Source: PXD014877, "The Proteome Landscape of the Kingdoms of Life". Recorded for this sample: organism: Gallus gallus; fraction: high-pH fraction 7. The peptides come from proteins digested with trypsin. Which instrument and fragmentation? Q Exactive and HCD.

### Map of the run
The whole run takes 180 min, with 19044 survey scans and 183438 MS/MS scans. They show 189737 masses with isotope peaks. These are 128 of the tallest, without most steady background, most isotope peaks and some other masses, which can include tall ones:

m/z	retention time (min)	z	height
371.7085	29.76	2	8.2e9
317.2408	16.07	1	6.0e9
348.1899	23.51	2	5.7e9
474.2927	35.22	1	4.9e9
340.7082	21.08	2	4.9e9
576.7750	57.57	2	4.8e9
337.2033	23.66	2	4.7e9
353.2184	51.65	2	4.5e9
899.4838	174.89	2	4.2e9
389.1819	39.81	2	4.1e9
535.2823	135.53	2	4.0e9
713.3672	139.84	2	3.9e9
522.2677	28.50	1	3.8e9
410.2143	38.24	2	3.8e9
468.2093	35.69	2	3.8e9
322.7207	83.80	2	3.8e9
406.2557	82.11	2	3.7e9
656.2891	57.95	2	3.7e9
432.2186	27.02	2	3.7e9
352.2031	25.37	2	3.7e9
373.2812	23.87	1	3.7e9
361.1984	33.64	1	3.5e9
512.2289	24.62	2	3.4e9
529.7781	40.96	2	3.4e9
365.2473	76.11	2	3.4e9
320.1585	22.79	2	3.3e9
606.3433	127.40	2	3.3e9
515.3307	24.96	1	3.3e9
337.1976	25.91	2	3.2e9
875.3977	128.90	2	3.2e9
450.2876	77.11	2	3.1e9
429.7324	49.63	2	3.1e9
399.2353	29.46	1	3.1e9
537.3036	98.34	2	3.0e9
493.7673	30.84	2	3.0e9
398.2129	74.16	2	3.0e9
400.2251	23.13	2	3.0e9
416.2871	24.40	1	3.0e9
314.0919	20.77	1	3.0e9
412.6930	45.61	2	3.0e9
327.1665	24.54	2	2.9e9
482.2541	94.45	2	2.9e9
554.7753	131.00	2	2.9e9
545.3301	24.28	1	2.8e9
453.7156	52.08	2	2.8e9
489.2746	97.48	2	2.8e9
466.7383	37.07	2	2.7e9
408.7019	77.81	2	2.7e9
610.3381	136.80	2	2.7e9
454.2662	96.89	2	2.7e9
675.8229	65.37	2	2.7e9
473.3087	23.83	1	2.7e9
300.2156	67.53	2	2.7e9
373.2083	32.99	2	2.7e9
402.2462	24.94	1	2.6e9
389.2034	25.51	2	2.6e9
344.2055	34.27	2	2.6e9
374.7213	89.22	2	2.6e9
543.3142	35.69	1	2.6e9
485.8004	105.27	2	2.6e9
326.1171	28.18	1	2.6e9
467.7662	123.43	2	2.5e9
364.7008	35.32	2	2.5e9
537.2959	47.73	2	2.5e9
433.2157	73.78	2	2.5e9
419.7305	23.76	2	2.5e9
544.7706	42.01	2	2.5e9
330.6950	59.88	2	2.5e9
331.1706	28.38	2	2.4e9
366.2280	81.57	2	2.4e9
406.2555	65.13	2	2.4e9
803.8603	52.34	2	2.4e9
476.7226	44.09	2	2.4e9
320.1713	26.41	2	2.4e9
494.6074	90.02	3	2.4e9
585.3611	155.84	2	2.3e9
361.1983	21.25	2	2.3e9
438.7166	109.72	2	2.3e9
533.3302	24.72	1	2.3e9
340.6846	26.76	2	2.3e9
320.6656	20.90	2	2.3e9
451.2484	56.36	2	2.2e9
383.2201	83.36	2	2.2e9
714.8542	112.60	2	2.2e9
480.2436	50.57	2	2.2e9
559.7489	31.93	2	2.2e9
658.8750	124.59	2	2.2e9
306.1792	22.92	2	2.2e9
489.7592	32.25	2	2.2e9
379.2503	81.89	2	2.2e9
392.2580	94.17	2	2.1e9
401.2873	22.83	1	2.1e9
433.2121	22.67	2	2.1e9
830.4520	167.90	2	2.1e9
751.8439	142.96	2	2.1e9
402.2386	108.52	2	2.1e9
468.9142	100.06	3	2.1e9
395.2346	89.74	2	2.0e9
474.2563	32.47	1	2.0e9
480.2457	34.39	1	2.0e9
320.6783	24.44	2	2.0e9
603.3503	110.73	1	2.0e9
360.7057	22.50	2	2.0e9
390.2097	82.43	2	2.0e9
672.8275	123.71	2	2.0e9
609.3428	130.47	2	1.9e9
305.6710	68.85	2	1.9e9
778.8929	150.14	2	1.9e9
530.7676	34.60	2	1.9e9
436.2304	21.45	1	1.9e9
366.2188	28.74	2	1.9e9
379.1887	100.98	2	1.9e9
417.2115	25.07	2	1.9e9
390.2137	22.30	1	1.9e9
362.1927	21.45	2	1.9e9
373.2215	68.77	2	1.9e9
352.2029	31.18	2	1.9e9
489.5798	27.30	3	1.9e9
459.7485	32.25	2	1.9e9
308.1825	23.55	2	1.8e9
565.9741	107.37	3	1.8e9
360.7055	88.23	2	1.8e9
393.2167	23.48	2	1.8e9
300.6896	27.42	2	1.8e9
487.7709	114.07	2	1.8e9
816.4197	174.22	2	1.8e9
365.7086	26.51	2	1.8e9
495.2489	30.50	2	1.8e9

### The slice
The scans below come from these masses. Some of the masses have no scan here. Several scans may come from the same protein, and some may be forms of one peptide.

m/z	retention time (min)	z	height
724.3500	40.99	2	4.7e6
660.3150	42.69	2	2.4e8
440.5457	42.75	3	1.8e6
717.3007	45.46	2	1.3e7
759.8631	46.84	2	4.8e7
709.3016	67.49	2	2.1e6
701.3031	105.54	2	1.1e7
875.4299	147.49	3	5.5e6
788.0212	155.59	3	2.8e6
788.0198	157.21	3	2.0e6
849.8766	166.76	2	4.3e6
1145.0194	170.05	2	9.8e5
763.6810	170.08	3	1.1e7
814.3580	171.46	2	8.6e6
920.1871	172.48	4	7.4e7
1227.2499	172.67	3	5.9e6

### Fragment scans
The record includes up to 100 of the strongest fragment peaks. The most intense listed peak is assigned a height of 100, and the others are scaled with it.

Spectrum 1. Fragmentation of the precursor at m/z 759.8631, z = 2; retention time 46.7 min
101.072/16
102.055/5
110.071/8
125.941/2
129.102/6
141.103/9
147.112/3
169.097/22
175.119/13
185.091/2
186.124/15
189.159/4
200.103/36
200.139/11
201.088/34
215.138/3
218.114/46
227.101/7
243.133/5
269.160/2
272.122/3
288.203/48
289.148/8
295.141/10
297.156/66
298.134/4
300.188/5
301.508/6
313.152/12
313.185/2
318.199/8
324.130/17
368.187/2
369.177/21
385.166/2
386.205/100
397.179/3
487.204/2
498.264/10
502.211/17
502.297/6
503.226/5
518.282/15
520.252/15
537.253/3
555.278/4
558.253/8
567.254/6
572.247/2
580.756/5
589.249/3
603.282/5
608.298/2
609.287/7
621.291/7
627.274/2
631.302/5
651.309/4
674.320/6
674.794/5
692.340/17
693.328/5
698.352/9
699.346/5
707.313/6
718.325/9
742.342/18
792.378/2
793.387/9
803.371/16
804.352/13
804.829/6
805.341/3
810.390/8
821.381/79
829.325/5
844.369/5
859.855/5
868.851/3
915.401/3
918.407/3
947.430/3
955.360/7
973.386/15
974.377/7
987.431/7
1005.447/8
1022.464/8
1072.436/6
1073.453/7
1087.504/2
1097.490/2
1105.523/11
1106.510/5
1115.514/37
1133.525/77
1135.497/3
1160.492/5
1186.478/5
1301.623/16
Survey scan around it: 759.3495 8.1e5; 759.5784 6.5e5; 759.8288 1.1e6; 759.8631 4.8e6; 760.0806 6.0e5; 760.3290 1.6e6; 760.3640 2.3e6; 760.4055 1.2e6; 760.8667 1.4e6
Best hit: EGHPVTAEPSQPAQA - 0.99
Protein: Thiosulfate sulfurtransferase (TST, F1NDP5)
Fragment annotation:
Q immonium: 101.072
a1: 102.055
H immonium: 110.071
internal PA-CO: 141.103
internal PA: 169.097
internal PS: 185.091
y2-H2O: 200.103
y2-NH3: 201.088
y2: 218.114
internal EP: 227.101
y3-NH3: 272.122
y3: 289.148
internal PSQ-H2O: 295.141
internal QPA: 297.156
internal PSQ: 313.152
b3: 324.130
y4-NH3: 369.177
y4: 386.205
b10++: 503.226
b5: 520.252
b11-H2O++: 558.253
b11++: 567.254
b6-H2O: 603.282
b6: 621.291
b13++: 651.309
b7-H2O: 674.320
b7: 692.340
y7: 698.352
a8: 793.387
b8-H2O: 803.371
b8: 821.381
b10: 1005.447
a11: 1105.523
b11-H2O: 1115.514
b11: 1133.525
b13: 1301.623

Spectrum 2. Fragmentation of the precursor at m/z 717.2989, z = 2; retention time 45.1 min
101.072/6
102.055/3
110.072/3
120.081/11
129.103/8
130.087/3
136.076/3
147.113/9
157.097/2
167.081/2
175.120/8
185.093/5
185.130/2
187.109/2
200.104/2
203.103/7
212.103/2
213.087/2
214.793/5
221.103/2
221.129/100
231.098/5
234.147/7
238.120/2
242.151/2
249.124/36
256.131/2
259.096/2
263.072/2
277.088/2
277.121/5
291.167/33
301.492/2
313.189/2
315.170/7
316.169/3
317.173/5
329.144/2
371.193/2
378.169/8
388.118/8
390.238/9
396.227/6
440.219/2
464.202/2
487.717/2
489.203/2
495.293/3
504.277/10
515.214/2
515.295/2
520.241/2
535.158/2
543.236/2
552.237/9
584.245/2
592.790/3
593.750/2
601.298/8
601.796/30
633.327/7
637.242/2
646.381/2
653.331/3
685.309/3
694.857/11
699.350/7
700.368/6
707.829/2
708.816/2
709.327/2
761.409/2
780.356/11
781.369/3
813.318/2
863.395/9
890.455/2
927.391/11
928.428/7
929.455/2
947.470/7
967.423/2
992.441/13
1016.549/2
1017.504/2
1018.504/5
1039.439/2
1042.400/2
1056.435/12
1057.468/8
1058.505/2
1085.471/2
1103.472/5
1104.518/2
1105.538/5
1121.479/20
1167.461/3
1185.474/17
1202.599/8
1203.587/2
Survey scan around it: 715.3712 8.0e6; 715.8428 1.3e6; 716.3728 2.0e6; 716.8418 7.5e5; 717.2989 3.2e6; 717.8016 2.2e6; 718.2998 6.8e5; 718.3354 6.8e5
Best hit: TFEEM[+15.9949]M[+15.9949]ENVGSK - 0.99
Protein: Thiosulfate sulfurtransferase (TST, F1NDP5)
Fragment annotation:
E immonium: 102.055
F immonium: 120.081
y1-H2O: 129.103
y1-NH3: 130.087
y1: 147.113
internal VG: 157.097
a2: 221.129
y2: 234.147
b2: 249.124
internal EM[+15.9949]: 277.088
internal FE: 277.121
y3: 291.167
b3: 378.169
y4: 390.238
y8++: 464.202
b4-H2O: 489.203
y5: 504.277
y10-H2O++: 584.245
y6: 633.327
y7: 780.356
y8-CH4SO: 863.395
y8: 927.391
y9-CH4SO: 992.441
y9: 1056.435
y10-CH4SO: 1121.479
y10-H2O: 1167.461
y10: 1185.474

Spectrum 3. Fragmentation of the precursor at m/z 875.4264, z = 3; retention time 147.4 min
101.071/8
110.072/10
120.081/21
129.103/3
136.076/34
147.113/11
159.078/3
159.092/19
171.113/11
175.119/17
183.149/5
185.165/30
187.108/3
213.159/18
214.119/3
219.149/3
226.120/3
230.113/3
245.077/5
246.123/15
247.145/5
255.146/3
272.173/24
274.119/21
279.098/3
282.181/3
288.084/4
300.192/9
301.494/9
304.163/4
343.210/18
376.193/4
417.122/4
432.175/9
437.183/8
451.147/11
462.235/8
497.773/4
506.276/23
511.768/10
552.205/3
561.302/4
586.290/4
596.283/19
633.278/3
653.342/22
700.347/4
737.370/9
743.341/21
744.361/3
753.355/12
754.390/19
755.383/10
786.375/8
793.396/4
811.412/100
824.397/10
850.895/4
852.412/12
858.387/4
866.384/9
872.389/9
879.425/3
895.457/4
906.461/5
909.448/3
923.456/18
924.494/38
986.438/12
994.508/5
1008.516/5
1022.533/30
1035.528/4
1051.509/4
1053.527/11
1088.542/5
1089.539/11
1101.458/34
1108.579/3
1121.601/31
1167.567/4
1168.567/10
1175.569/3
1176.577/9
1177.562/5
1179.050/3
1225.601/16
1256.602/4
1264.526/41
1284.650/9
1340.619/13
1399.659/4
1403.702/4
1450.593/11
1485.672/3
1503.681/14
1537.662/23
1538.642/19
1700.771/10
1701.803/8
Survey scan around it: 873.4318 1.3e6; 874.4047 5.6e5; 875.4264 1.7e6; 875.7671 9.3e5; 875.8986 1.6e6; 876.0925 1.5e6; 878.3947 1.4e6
Best hit: LGVSNDTHVVVYDGDELGTFYAPR - 0.99
Protein: Thiosulfate sulfurtransferase (TST, F1NDP5)
Fragment annotation:
H immonium: 110.072
F immonium: 120.081
Y immonium: 136.076
internal GT: 159.078
b2: 171.113
y1: 175.119
internal VS: 187.108
internal DE: 245.077
y2-NH3: 255.146
y2: 272.173
internal YD: 279.098
internal DGD: 288.084
y3: 343.210
internal YDGD: 451.147
b9++: 462.235
y4: 506.276
b10++: 511.768
b11++: 561.302
b6: 586.290
y5: 653.342
b13++: 700.347
y6-NH3: 737.370
y13-H2O++: 743.341
y6: 754.390
b15++: 786.375
y7-H2O: 793.396
y7: 811.412
b8: 824.397
b16++: 850.895
b9: 923.456
y8: 924.494
b10: 1022.533
y9-H2O: 1035.528
y9: 1053.527
b11: 1121.601
y10: 1168.567
y11: 1225.601
b12: 1284.650
y12: 1340.619
y13-H2O: 1485.672
y13: 1503.681
b16: 1700.771
y15: 1701.803
Likely interfering peptide: LVSWYDNEFGYSNR, 2+, precursor 875.40. Ions: b2 213.159, b3 300.192, y3 376.193, y5 596.283, y7 872.389, y8 986.438, y9 1101.458, y10 1264.526

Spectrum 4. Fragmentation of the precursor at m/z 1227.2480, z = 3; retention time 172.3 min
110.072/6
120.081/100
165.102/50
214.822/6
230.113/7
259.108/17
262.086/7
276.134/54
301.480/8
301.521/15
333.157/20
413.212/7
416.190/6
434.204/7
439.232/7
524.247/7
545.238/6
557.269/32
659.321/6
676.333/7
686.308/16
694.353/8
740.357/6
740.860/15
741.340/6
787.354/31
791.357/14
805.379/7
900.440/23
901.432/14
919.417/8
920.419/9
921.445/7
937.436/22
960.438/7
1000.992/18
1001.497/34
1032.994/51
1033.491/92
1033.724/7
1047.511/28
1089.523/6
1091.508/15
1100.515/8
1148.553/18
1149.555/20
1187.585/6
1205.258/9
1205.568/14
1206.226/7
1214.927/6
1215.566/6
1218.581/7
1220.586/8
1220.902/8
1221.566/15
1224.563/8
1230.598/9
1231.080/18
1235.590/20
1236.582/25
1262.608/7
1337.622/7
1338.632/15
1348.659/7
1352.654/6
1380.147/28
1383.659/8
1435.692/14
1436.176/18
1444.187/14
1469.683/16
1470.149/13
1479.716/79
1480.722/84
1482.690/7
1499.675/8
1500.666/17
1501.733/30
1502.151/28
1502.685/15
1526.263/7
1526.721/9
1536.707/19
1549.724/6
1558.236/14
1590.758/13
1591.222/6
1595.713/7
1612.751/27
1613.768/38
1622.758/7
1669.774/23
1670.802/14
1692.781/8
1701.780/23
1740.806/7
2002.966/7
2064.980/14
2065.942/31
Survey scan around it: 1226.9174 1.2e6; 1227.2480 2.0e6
Best hit: FQGTELDQGLESGHIPGAVN[+0.9840]M[+15.9949]PFSTFLTESGHEK with an M+2 precursor - 0.90
Protein: Thiosulfate sulfurtransferase (TST, F1NDP5)
Fragment annotation:
H immonium: 110.072
F immonium: 120.081
b2-NH3: 259.108
b2: 276.134
b3: 333.157
y3: 413.212
b4-H2O: 416.190
b4: 434.204
b5-H2O: 545.238
y5: 557.269
b6: 676.333
y6: 686.308
y13++: 740.357
y13++ 13C: 740.860
b14-H2O++: 741.340
y7: 787.354
b7: 791.357
y8: 900.440
b8: 919.417
b8 13C: 920.419
y19++: 1033.491
y9: 1047.511
b10: 1089.523
b21-NH3++: 1091.508
y10: 1148.553
y21-H2O++: 1149.555
b11: 1218.581
p-H2O+++: 1220.586
p-NH3+++: 1220.902
y23-H2O++: 1221.566
y23++: 1230.598
y11: 1235.590
y26++: 1380.147
y27-NH3++: 1435.692
y27++: 1444.187
y13: 1479.716
y13 13C: 1480.722
b14: 1499.675
b14 13C: 1500.666
y29-NH3++: 1549.724
y29++: 1558.236
y30-CH4SO++: 1590.758
b15-NH3: 1595.713
b15: 1612.751
y30-H2O++: 1613.768
y30++: 1622.758
b16-NH3: 1692.781
b32++: 1701.780
y19: 2065.942

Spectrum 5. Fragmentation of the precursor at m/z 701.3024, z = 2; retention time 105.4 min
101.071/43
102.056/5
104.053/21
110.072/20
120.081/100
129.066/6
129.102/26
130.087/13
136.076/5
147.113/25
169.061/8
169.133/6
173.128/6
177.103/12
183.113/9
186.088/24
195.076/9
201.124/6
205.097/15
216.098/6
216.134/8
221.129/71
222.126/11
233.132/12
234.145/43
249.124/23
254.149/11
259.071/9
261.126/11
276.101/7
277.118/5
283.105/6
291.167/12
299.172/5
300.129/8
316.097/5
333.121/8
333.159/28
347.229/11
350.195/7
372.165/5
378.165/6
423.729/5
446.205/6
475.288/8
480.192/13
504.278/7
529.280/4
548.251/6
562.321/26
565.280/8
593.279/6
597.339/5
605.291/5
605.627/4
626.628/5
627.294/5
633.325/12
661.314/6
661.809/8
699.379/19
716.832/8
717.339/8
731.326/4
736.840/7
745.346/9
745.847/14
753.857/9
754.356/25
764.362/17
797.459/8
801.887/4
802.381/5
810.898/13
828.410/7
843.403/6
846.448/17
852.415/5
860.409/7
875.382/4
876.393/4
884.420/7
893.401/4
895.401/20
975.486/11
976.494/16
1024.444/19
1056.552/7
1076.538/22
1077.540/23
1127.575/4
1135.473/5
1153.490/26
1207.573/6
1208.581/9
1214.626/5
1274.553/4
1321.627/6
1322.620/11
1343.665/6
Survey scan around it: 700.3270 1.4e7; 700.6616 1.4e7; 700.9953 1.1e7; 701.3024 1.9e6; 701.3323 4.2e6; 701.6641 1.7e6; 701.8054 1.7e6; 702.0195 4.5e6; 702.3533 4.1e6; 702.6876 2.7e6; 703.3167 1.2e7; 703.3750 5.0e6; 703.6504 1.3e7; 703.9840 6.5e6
Against scan 2, this peptide measures about 31.99 Da lighter. Shared peaks include scan 2's b2, b3, y1, y2, y3, y5 and y6. Moved by the same mass: scan 2's y8 to 895.401, y9 to 1024.444, y10 to 1153.490.
Best hit: TFEEMMENVGSK - 0.99
Protein: Thiosulfate sulfurtransferase (TST, F1NDP5)
Fragment annotation:
E immonium: 102.056
M immonium: 104.053
F immonium: 120.081
y1-H2O: 129.102
y1-NH3: 130.087
y1: 147.113
y2-H2O: 216.134
a2: 221.129
y2: 234.145
b2: 249.124
y3: 291.167
b3: 378.165
y5: 504.278
y6: 633.325
y7: 764.362
y8: 895.401
y9: 1024.444
y10-H2O: 1135.473
y10: 1153.490
Likely interfering peptide: FGQM[+15.9949]LGQNMTEFHSQISK, 3+, precursor 700.33. Ions: b2 205.097, b3 333.159, y3 347.229, y4 475.288, b4 480.192, y5 562.321, b5 593.279, y6 699.379, y7 846.448, y8 975.486, y9 1076.538, y10 1207.573, y11 1321.627

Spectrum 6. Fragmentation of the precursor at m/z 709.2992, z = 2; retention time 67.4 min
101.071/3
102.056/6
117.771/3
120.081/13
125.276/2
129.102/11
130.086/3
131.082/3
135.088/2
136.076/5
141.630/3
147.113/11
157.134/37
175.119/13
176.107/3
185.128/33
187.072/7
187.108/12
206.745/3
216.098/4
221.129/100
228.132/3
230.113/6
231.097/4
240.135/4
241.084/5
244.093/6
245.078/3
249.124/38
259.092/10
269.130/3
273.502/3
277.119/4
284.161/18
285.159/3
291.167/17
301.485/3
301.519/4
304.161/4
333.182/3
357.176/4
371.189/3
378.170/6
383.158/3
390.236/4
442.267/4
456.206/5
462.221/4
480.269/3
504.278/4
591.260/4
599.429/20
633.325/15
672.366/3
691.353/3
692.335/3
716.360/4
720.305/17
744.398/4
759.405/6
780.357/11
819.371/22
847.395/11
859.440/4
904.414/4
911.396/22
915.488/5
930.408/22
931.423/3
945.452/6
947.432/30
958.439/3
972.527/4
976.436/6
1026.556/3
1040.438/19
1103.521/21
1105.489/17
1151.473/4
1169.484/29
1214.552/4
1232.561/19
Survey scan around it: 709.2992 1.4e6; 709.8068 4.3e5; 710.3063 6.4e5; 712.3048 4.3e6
Compared with scan 2, this peptide measures about 16.00 Da lighter. Shared peaks include that scan's b2, b3, y1, y3, y4, y5, y6 and y7. Shifted by that mass, divided by the ion's charge: that scan's y8 to 911.396, y8++ to 456.206, y9 to 1040.438, y10 to 1169.484.
Best hit: TFEEMM[+15.9949]ENVGSK - 0.98
Protein: Thiosulfate sulfurtransferase (TST, F1NDP5)
Fragment annotation:
E immonium: 102.056
F immonium: 120.081
y1-H2O: 129.102
y1-NH3: 130.086
y1: 147.113
a2: 221.129
b2: 249.124
y3: 291.167
b3: 378.170
y4: 390.236
y8++: 456.206
y5: 504.278
y6: 633.325
y7-CH4SO: 716.360
y7: 780.357
y8-CH4SO: 847.395
y8: 911.396
y9-CH4SO: 976.436
y9: 1040.438
y10-CH4SO: 1105.489
y10-H2O: 1151.473
y10: 1169.484

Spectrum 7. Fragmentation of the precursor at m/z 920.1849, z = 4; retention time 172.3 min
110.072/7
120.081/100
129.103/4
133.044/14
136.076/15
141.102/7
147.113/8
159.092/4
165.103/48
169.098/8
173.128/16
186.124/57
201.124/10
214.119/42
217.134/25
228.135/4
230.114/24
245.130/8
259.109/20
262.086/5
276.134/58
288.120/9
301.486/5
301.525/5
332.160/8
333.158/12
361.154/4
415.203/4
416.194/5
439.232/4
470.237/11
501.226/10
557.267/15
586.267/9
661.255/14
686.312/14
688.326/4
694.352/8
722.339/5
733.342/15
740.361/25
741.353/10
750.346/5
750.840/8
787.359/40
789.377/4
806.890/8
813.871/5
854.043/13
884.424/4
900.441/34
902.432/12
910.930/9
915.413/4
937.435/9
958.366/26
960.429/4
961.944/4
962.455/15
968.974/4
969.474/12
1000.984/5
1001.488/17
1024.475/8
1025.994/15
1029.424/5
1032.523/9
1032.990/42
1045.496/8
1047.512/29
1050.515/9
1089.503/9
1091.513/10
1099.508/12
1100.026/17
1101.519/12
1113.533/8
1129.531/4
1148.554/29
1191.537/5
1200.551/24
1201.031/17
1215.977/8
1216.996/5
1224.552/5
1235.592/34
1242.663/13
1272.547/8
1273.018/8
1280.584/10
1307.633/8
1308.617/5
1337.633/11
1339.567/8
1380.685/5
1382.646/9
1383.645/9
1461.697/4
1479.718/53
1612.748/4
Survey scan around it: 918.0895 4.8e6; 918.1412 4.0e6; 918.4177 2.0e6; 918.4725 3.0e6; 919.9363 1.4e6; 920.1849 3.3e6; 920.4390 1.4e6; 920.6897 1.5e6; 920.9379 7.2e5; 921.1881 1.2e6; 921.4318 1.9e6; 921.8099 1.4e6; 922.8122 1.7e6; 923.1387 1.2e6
Best hit: FQGTELDQGLESGHIPGAVNM[+15.9949]PFSTFLTESGHEK with an M+1 precursor - 0.99
Protein: Thiosulfate sulfurtransferase (TST, F1NDP5)
Fragment annotation:
H immonium: 110.072
F immonium: 120.081
y1-H2O: 129.103
y1: 147.113
internal VN-CO: 186.124
internal VN: 214.119
internal PF-CO: 217.134
internal GAV: 228.135
internal PF: 245.130
b2-NH3: 259.109
internal NM[+15.9949]: 262.086
b2: 276.134
internal GTE: 288.120
internal PFS: 332.160
b3: 333.158
internal VNM[+15.9949]: 361.154
b4-H2O: 416.194
internal PGAVN: 439.232
y4: 470.237
y5: 557.267
internal PGAVNM[+15.9949]: 586.267
y6: 686.312
y13++: 740.361
b14++: 750.346
y7: 787.359
b15++: 806.890
y14++: 813.871
y8: 900.441
b18-NH3++: 910.930
b19++: 968.974
b19++ 13C: 969.474
y19-CH4SO++: 1000.984
y19-CH4SO++ 13C: 1001.488
y19-NH3++: 1024.475
b20++: 1025.994
y19++: 1032.990
y9: 1047.512
b21++: 1099.508
y10: 1148.554
b11-H2O: 1200.551
y11: 1235.592
y12: 1382.646
y12 13C: 1383.645
y13-H2O: 1461.697
y13: 1479.718
b15: 1612.748

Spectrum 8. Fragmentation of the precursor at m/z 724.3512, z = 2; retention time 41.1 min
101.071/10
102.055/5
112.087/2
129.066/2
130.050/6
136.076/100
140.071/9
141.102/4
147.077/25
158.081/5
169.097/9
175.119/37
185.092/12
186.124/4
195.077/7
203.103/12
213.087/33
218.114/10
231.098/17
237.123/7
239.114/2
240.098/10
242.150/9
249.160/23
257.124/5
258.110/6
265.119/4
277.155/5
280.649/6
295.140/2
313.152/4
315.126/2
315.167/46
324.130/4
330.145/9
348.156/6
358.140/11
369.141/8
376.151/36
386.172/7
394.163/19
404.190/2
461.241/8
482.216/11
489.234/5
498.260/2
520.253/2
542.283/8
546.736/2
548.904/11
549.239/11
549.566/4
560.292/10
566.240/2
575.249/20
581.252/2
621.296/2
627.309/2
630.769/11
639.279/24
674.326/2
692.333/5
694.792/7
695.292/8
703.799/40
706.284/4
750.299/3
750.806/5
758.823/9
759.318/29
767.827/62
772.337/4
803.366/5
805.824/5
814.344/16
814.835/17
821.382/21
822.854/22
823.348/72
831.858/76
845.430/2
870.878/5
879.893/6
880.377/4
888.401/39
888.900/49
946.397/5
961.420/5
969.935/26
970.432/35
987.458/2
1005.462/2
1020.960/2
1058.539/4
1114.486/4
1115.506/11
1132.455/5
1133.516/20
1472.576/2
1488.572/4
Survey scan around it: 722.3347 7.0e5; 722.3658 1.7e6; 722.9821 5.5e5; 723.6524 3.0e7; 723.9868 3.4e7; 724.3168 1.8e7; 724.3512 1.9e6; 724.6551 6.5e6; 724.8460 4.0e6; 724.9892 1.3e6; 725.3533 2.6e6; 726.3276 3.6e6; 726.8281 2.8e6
Against scan 1, the neutral mass is about 71.02 Da lighter. Recurring here: that scan's b3, b5, b6, b7, b8, b10 and b11.
Best hit: EGHPVTAEPSQPAQ - 0.90
Protein: Thiosulfate sulfurtransferase (TST, F1NDP5)
Fragment annotation:
Q immonium: 101.071
a1: 102.055
y1-H2O: 129.066
y1-NH3: 130.050
y1: 147.077
y2: 218.114
y3: 315.167
b3: 324.130
b5: 520.253
b6: 621.296
y6: 627.309
b7-H2O: 674.326
b7: 692.333
b8-H2O: 803.366
b8: 821.382
b10-H2O: 987.458
b10: 1005.462
b11-H2O: 1115.506
b11: 1133.516

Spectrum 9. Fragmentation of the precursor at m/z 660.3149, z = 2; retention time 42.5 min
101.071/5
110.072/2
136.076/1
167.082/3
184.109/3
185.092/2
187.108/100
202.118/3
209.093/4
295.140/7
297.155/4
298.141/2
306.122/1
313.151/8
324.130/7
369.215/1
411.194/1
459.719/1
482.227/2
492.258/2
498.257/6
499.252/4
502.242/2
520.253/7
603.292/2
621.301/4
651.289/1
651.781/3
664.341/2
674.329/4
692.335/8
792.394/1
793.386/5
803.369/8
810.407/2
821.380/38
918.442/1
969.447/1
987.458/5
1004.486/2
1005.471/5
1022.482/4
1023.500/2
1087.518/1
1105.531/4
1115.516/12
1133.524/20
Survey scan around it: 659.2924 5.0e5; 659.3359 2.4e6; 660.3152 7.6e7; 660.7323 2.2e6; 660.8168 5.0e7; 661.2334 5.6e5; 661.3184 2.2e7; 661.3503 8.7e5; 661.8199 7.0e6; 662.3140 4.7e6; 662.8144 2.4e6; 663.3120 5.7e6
Against scan 8, the neutral mass is about 128.07 Da lighter. Recurring here: that scan's b3, b5, b6, b7, b8, b10 and b11.
Best hit: EGHPVTAEPSQPA - 0.99
Protein: Thiosulfate sulfurtransferase (TST, F1NDP5)
Fragment annotation:
Q immonium: 101.071
H immonium: 110.072
internal PS-H2O: 167.082
internal PS: 185.092
y2: 187.108
internal PSQ-H2O: 295.140
y3-H2O: 297.155
y3-NH3: 298.141
b3-H2O: 306.122
internal PSQ: 313.151
b3: 324.130
internal PVTA: 369.215
b8++: 411.194
b9++: 459.719
y5-NH3: 482.227
a5: 492.258
internal PVTAE: 498.257
y5: 499.252
b5-H2O: 502.242
b5: 520.253
b6-H2O: 603.292
b6: 621.301
a7: 664.341
b7-H2O: 674.329
b7: 692.335
a8: 793.386
b8-H2O: 803.369
b8: 821.380
b9: 918.442
b10-H2O: 987.458
b10: 1005.471
a11: 1105.531
b11-H2O: 1115.516
b11: 1133.524

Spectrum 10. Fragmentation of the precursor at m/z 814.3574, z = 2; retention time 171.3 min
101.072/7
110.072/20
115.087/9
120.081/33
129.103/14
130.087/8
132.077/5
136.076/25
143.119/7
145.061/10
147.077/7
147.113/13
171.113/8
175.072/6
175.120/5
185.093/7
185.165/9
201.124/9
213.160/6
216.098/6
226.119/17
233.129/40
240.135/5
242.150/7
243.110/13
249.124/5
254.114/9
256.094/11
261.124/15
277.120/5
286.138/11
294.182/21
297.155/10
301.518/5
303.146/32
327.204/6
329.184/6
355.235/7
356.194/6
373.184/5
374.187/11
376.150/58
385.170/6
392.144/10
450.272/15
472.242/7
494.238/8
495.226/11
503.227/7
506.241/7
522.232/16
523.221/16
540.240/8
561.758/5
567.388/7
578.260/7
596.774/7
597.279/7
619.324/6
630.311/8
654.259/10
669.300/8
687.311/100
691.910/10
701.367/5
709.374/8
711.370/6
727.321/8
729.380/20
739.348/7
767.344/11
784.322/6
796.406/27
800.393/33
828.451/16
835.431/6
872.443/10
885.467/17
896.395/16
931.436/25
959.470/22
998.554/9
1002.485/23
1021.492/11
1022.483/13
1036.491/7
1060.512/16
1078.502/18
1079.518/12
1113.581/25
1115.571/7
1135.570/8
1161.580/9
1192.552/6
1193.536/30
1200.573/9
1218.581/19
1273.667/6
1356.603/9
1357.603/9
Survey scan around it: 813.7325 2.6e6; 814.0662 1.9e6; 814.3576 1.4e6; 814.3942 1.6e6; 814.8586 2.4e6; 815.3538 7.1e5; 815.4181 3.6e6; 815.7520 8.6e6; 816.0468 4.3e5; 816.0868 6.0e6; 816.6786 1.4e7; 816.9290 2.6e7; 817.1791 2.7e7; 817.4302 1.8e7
Best hit: SSPYDFMLPSEAHF - 0.99
Protein: Thiosulfate sulfurtransferase (TST, F1NDP5)
Fragment annotation:
H immonium: 110.072
F immonium: 120.081
Y immonium: 136.076
a2: 147.077
b2: 175.072
b3-H2O: 254.114
y2: 303.146
y3: 374.187
internal PYD: 376.150
internal PSEA: 385.170
y4: 503.227
internal PSEAH: 522.232
internal PYDF: 523.221
y10++: 597.279
internal PYDFM: 654.259
y6-H2O: 669.300
y6: 687.311
y12++: 727.321
internal PYDFML: 767.344
y7: 800.393
y8: 931.436
y9-H2O: 1060.512
y9: 1078.502
y10: 1193.536
y11: 1356.603
y11 13C: 1357.603

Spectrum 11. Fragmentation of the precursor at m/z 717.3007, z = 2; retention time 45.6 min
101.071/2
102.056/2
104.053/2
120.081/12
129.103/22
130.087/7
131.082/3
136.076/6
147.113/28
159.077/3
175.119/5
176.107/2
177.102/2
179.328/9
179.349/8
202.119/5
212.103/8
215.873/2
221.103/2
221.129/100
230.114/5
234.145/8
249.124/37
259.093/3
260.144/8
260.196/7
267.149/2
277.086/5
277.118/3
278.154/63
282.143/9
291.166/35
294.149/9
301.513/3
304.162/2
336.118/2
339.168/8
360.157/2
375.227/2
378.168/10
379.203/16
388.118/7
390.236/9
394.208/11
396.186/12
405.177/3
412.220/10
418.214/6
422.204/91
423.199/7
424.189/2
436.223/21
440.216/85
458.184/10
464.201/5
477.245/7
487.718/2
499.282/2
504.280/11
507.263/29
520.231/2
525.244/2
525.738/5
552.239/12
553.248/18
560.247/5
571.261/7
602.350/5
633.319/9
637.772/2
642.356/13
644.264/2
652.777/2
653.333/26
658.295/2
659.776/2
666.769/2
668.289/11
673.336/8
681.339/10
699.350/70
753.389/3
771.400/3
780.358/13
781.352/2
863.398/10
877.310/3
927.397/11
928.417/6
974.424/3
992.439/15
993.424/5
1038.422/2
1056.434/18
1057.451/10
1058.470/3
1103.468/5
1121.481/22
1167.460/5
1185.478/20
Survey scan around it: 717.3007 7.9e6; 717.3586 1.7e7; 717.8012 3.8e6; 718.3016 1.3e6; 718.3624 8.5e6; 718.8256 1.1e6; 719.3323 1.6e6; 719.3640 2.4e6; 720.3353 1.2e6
The same precursor as scan 2. Shared peaks include scan 2's y4, y5, y6, y7, y8, y8++, y9 and y10.
Best hit: TFEEM[+15.9949]M[+15.9949]ENVGSK - 0.99
Protein: Thiosulfate sulfurtransferase (TST, F1NDP5)
Fragment annotation:
E immonium: 102.056
M immonium: 104.053
F immonium: 120.081
y1-H2O: 129.103
y1-NH3: 130.087
y1: 147.113
a2: 221.129
y2: 234.145
b2: 249.124
y3: 291.166
b3-H2O: 360.157
b3: 378.168
y4: 390.236
y8++: 464.201
y5: 504.280
y6: 633.319
y11++: 666.769
y7: 780.358
y8-CH4SO: 863.398
y8: 927.397
y9-CH4SO: 992.439
y9-H2O: 1038.422
y9: 1056.434
y10-CH4SO: 1121.481
y10-H2O: 1167.460
y10: 1185.478

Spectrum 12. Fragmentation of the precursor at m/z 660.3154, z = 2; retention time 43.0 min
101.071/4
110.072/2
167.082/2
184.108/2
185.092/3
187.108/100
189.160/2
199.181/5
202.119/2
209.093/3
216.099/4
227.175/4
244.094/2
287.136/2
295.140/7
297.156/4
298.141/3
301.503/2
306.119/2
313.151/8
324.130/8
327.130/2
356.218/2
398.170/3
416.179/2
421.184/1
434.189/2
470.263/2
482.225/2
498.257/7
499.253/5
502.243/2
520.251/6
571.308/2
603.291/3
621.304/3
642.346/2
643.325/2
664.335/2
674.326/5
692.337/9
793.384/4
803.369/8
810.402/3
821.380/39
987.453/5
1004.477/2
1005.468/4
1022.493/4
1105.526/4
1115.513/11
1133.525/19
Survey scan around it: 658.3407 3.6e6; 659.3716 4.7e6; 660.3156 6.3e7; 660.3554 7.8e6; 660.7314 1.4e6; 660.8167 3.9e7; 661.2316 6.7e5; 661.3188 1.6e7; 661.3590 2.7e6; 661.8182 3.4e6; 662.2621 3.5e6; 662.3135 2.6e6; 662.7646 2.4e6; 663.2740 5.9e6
The same precursor as scan 9. The peaks in common include scan 9's b5, b6, b7, b8, b10, b11, y2 and y5.
Best hit: EGHPVTAEPSQPA - 0.99
Protein: Thiosulfate sulfurtransferase (TST, F1NDP5)
Fragment annotation:
Q immonium: 101.071
H immonium: 110.072
internal PS-H2O: 167.082
internal PS: 185.092
y2: 187.108
internal SQ: 216.099
internal PSQ-H2O: 295.140
y3-H2O: 297.156
y3-NH3: 298.141
b3-H2O: 306.119
internal PSQ: 313.151
b3: 324.130
b4: 421.184
y5-NH3: 482.225
internal PVTAE: 498.257
y5: 499.253
b5-H2O: 502.243
b5: 520.251
b6-H2O: 603.291
b6: 621.304
b7-H2O: 674.326
b7: 692.337
a8: 793.384
b8-H2O: 803.369
b8: 821.380
b10-H2O: 987.453
b10: 1005.468
a11: 1105.526
b11-H2O: 1115.513
b11: 1133.525

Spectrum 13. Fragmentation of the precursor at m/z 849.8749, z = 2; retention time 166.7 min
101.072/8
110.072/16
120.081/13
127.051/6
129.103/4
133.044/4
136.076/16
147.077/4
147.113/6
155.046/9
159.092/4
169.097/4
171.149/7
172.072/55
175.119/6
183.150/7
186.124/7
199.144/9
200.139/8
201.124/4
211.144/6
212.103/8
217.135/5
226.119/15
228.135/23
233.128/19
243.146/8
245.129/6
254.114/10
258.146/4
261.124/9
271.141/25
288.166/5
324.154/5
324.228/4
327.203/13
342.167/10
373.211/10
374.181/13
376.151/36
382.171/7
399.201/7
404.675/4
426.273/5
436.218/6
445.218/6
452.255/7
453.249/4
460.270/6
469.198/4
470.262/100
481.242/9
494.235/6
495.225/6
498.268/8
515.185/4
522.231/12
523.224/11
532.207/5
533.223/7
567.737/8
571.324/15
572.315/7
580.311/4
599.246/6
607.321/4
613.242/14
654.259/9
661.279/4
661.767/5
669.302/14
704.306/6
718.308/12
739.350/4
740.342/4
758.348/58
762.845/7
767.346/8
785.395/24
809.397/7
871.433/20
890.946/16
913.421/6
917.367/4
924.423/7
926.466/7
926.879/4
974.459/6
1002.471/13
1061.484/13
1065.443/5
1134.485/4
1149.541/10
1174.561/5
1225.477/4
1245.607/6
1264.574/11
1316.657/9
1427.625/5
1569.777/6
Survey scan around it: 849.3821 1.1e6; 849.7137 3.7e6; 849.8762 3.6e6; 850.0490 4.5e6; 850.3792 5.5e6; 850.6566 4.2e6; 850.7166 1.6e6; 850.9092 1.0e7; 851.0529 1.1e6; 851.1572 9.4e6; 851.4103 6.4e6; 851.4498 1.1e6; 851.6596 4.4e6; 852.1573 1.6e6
Compared with scan 10, the neutral mass is about 71.04 Da heavier. Moved by the same mass: that scan's y2 to 374.181 (y3 here), y3 to 445.218 (y4 here), y6 to 758.348 (y7 here), y7 to 871.433 (y8 here), y8 to 1002.471 (y9 here).
Best hit: SSPYDFMLPSEAHFA - 0.99
Protein: Thiosulfate sulfurtransferase (TST, F1NDP5)
Fragment annotation:
H immonium: 110.072
F immonium: 120.081
Y immonium: 136.076
a2: 147.077
b3-H2O: 254.114
y3: 374.181
internal PYD: 376.151
y8++: 436.218
y4: 445.218
internal PSEAH: 522.231
b5-H2O: 532.207
internal PYDFM: 654.259
internal PSEAHF: 669.302
y7-H2O: 740.342
y7: 758.348
y13++: 762.845
internal PYDFML: 767.346
y8: 871.433
y9: 1002.471
y10: 1149.541
y11: 1264.574
y12: 1427.625

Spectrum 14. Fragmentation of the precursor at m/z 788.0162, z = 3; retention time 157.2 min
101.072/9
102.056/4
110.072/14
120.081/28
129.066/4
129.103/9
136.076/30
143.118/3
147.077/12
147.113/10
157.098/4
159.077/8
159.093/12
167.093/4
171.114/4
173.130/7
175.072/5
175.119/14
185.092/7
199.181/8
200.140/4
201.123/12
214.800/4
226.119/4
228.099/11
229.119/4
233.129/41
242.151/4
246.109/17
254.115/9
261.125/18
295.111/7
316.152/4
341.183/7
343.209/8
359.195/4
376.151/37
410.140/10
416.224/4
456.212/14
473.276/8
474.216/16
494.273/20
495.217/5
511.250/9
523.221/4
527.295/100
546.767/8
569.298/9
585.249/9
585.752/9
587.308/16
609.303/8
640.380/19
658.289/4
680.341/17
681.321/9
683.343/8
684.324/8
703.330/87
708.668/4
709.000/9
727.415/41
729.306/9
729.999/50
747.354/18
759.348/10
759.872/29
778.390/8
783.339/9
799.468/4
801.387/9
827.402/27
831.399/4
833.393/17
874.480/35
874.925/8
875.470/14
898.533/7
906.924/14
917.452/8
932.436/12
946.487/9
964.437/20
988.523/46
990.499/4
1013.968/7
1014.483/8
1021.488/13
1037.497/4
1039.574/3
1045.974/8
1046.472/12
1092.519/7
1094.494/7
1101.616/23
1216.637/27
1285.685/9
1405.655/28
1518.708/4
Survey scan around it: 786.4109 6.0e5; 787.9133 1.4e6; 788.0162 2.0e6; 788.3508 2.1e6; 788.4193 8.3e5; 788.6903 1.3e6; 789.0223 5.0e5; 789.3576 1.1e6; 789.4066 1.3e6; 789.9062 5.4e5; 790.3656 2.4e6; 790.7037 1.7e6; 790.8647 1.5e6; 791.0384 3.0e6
Against scan 10, this peptide measures about 734.33 Da heavier. Shared peaks include scan 10's b2. Moved by the same mass, divided by the ion's charge: that scan's y10++ to 964.437 (y16++ here), y12++ to 1094.494 (y18++ here).
Best hit: SSPYDFM[+15.9949]LPSEAH[+57.0215]FADYVGR - 0.90
Protein: Thiosulfate sulfurtransferase (TST, F1NDP5)
Fragment annotation:
E immonium: 102.056
H immonium: 110.072
F immonium: 120.081
Y immonium: 136.076
a2: 147.077
b2: 175.072
y1: 175.119
b3-H2O: 254.115
internal PYD: 376.151
internal DFM[+15.9949]: 410.140
y4: 494.273
y8++: 511.250
internal PYDF: 523.221
y9++: 546.767
y5: 609.303
y6: 680.341
y12++: 703.330
y18+++: 729.999
y13++: 759.872
internal PYDFM[+15.9949]L: 783.339
y14-CH4SO++: 801.387
y7: 827.402
y14++: 833.393
y15-CH4SO++: 874.925
y15++: 906.924
y16-CH4SO++: 932.436
y16++: 964.437
y17-CH4SO++: 1013.968
y8: 1021.488
y17++: 1045.974
y17++ 13C: 1046.472
y9: 1092.519
y18++: 1094.494
y12: 1405.655

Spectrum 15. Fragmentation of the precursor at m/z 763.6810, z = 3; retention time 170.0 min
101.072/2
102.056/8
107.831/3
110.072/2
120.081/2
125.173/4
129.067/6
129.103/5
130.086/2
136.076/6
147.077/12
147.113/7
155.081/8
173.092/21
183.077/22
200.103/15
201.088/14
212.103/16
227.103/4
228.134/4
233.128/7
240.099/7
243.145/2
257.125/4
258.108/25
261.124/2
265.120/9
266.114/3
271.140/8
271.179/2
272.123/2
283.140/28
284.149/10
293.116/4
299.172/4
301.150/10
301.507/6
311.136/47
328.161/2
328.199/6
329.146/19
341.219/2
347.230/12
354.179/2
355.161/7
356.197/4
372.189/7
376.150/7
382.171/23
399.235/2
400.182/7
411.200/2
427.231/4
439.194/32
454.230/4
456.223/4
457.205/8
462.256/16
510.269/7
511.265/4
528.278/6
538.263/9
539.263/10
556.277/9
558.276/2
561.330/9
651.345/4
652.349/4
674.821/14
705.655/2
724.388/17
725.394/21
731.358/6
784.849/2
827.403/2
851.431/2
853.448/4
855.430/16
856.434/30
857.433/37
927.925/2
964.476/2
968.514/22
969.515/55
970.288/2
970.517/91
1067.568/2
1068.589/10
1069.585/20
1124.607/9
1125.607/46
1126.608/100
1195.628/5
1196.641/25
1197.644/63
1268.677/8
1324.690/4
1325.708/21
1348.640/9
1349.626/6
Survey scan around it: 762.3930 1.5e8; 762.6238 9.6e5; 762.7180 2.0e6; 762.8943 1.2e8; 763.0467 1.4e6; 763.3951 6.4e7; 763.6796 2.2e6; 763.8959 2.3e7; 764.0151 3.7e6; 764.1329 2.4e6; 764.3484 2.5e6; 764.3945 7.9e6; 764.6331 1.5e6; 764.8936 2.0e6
Against scan 14, this peptide measures about 73.01 Da lighter. The peaks in common include that scan's y7. Moved by the same mass, divided by the ion's charge: scan 14's y16++ to 927.925, y18+++ to 705.655.
Best hit: SSPYDFMLPSEAHFADYVGR - 0.90
Protein: Thiosulfate sulfurtransferase (TST, F1NDP5)
Fragment annotation:
E immonium: 102.056
H immonium: 110.072
F immonium: 120.081
Y immonium: 136.076
a2: 147.077
b3: 272.123
y12++: 674.821
y18+++: 705.655
y13++: 731.358
y7: 827.403
y16++: 927.925
Likely interfering peptide: EAGAAGVLMYVDSLK, 2+, precursor 762.39. Ions: y1 147.113, b2 201.088, b3 258.108, b4 329.146, y3 347.230, b5 400.182, b6 457.205, y4 462.256, y6 724.388, y7 855.430, y8 968.514, y10 1124.607

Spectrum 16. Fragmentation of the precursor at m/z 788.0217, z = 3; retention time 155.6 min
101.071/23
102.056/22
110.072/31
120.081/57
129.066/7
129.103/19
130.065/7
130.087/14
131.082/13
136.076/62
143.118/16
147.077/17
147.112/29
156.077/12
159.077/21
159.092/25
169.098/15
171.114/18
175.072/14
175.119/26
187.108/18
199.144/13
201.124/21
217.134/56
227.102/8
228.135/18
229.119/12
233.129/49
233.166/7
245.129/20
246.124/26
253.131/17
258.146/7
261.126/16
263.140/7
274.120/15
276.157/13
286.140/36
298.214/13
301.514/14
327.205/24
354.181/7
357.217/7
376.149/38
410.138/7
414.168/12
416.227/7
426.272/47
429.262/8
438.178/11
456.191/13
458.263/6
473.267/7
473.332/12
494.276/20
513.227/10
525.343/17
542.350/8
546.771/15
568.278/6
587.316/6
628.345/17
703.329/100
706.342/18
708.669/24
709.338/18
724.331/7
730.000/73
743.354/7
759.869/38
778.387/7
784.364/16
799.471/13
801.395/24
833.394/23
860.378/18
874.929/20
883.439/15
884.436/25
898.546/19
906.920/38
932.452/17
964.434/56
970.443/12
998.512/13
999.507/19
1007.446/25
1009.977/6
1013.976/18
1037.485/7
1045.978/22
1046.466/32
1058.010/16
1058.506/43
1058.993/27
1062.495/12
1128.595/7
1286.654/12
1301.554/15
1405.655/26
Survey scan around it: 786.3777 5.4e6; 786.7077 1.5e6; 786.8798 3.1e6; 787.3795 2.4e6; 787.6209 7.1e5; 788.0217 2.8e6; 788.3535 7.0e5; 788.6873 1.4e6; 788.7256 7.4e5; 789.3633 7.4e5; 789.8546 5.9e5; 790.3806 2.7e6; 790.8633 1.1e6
Best hit: SSPYDFM[+15.9949]LPSEAHFAD[+57.0215]YVGR - 0.50; else SSPYDFM[+15.9949]LPSEAH[+57.0215]FADYVGR - 0.20; else something unlisted - 0.30
Protein: Thiosulfate sulfurtransferase (TST, F1NDP5), if the peptide is right
Fragment annotation (top candidate):
E immonium: 102.056
H immonium: 110.072
F immonium: 120.081
Y immonium: 136.076
a2: 147.077
b2: 175.072
y1: 175.119
internal PYD: 376.149
internal DFM[+15.9949]: 410.138
y4: 494.276
y9++: 546.771
y12++: 703.329
y18+++: 730.000
y13++: 759.869
y14-CH4SO++: 801.395
y14++: 833.394
y15-CH4SO++: 874.929
y7: 884.436
y15++: 906.920
y16++: 964.434
y17-CH4SO++: 1013.976
y17++: 1045.978
y12: 1405.655

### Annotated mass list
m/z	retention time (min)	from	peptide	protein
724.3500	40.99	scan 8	EGHPVTAEPSQPAQ	TST
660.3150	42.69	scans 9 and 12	EGHPVTAEPSQPA	TST
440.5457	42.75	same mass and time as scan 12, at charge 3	EGHPVTAEPSQPA	TST
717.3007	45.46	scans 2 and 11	TFEEM[+15.9949]M[+15.9949]ENVGSK	TST
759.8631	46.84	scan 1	EGHPVTAEPSQPAQA	TST
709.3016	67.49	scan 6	TFEEMM[+15.9949]ENVGSK	TST
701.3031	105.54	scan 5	TFEEMMENVGSK	TST
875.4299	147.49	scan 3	LGVSNDTHVVVYDGDELGTFYAPR	TST
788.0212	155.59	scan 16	SSPYDFM[+15.9949]LPSEAHFAD[+57.0215]YVGR (only a guess)	TST, if the peptide is right
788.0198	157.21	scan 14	SSPYDFM[+15.9949]LPSEAH[+57.0215]FADYVGR	TST
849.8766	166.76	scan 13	SSPYDFMLPSEAHFA	TST
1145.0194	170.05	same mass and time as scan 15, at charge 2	SSPYDFMLPSEAHFADYVGR	TST
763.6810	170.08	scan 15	SSPYDFMLPSEAHFADYVGR	TST
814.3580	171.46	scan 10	SSPYDFMLPSEAHF	TST
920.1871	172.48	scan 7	FQGTELDQGLESGHIPGAVNM[+15.9949]PFSTFLTESGHEK with an M+1 precursor	TST
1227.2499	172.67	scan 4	FQGTELDQGLESGHIPGAVN[+0.9840]M[+15.9949]PFSTFLTESGHEK with an M+2 precursor	TST

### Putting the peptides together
- Scans 1, 2, 3, 4, 5, 6, 7, 8, 9, 10, 11, 12, 13, 14 and 15: 9 peptides of Thiosulfate sulfurtransferase (TST, F1NDP5). These scans cover residues 68-111, 137-151, 164-175 and 188-221 of its 294 residues. Scan 16 may belong here too.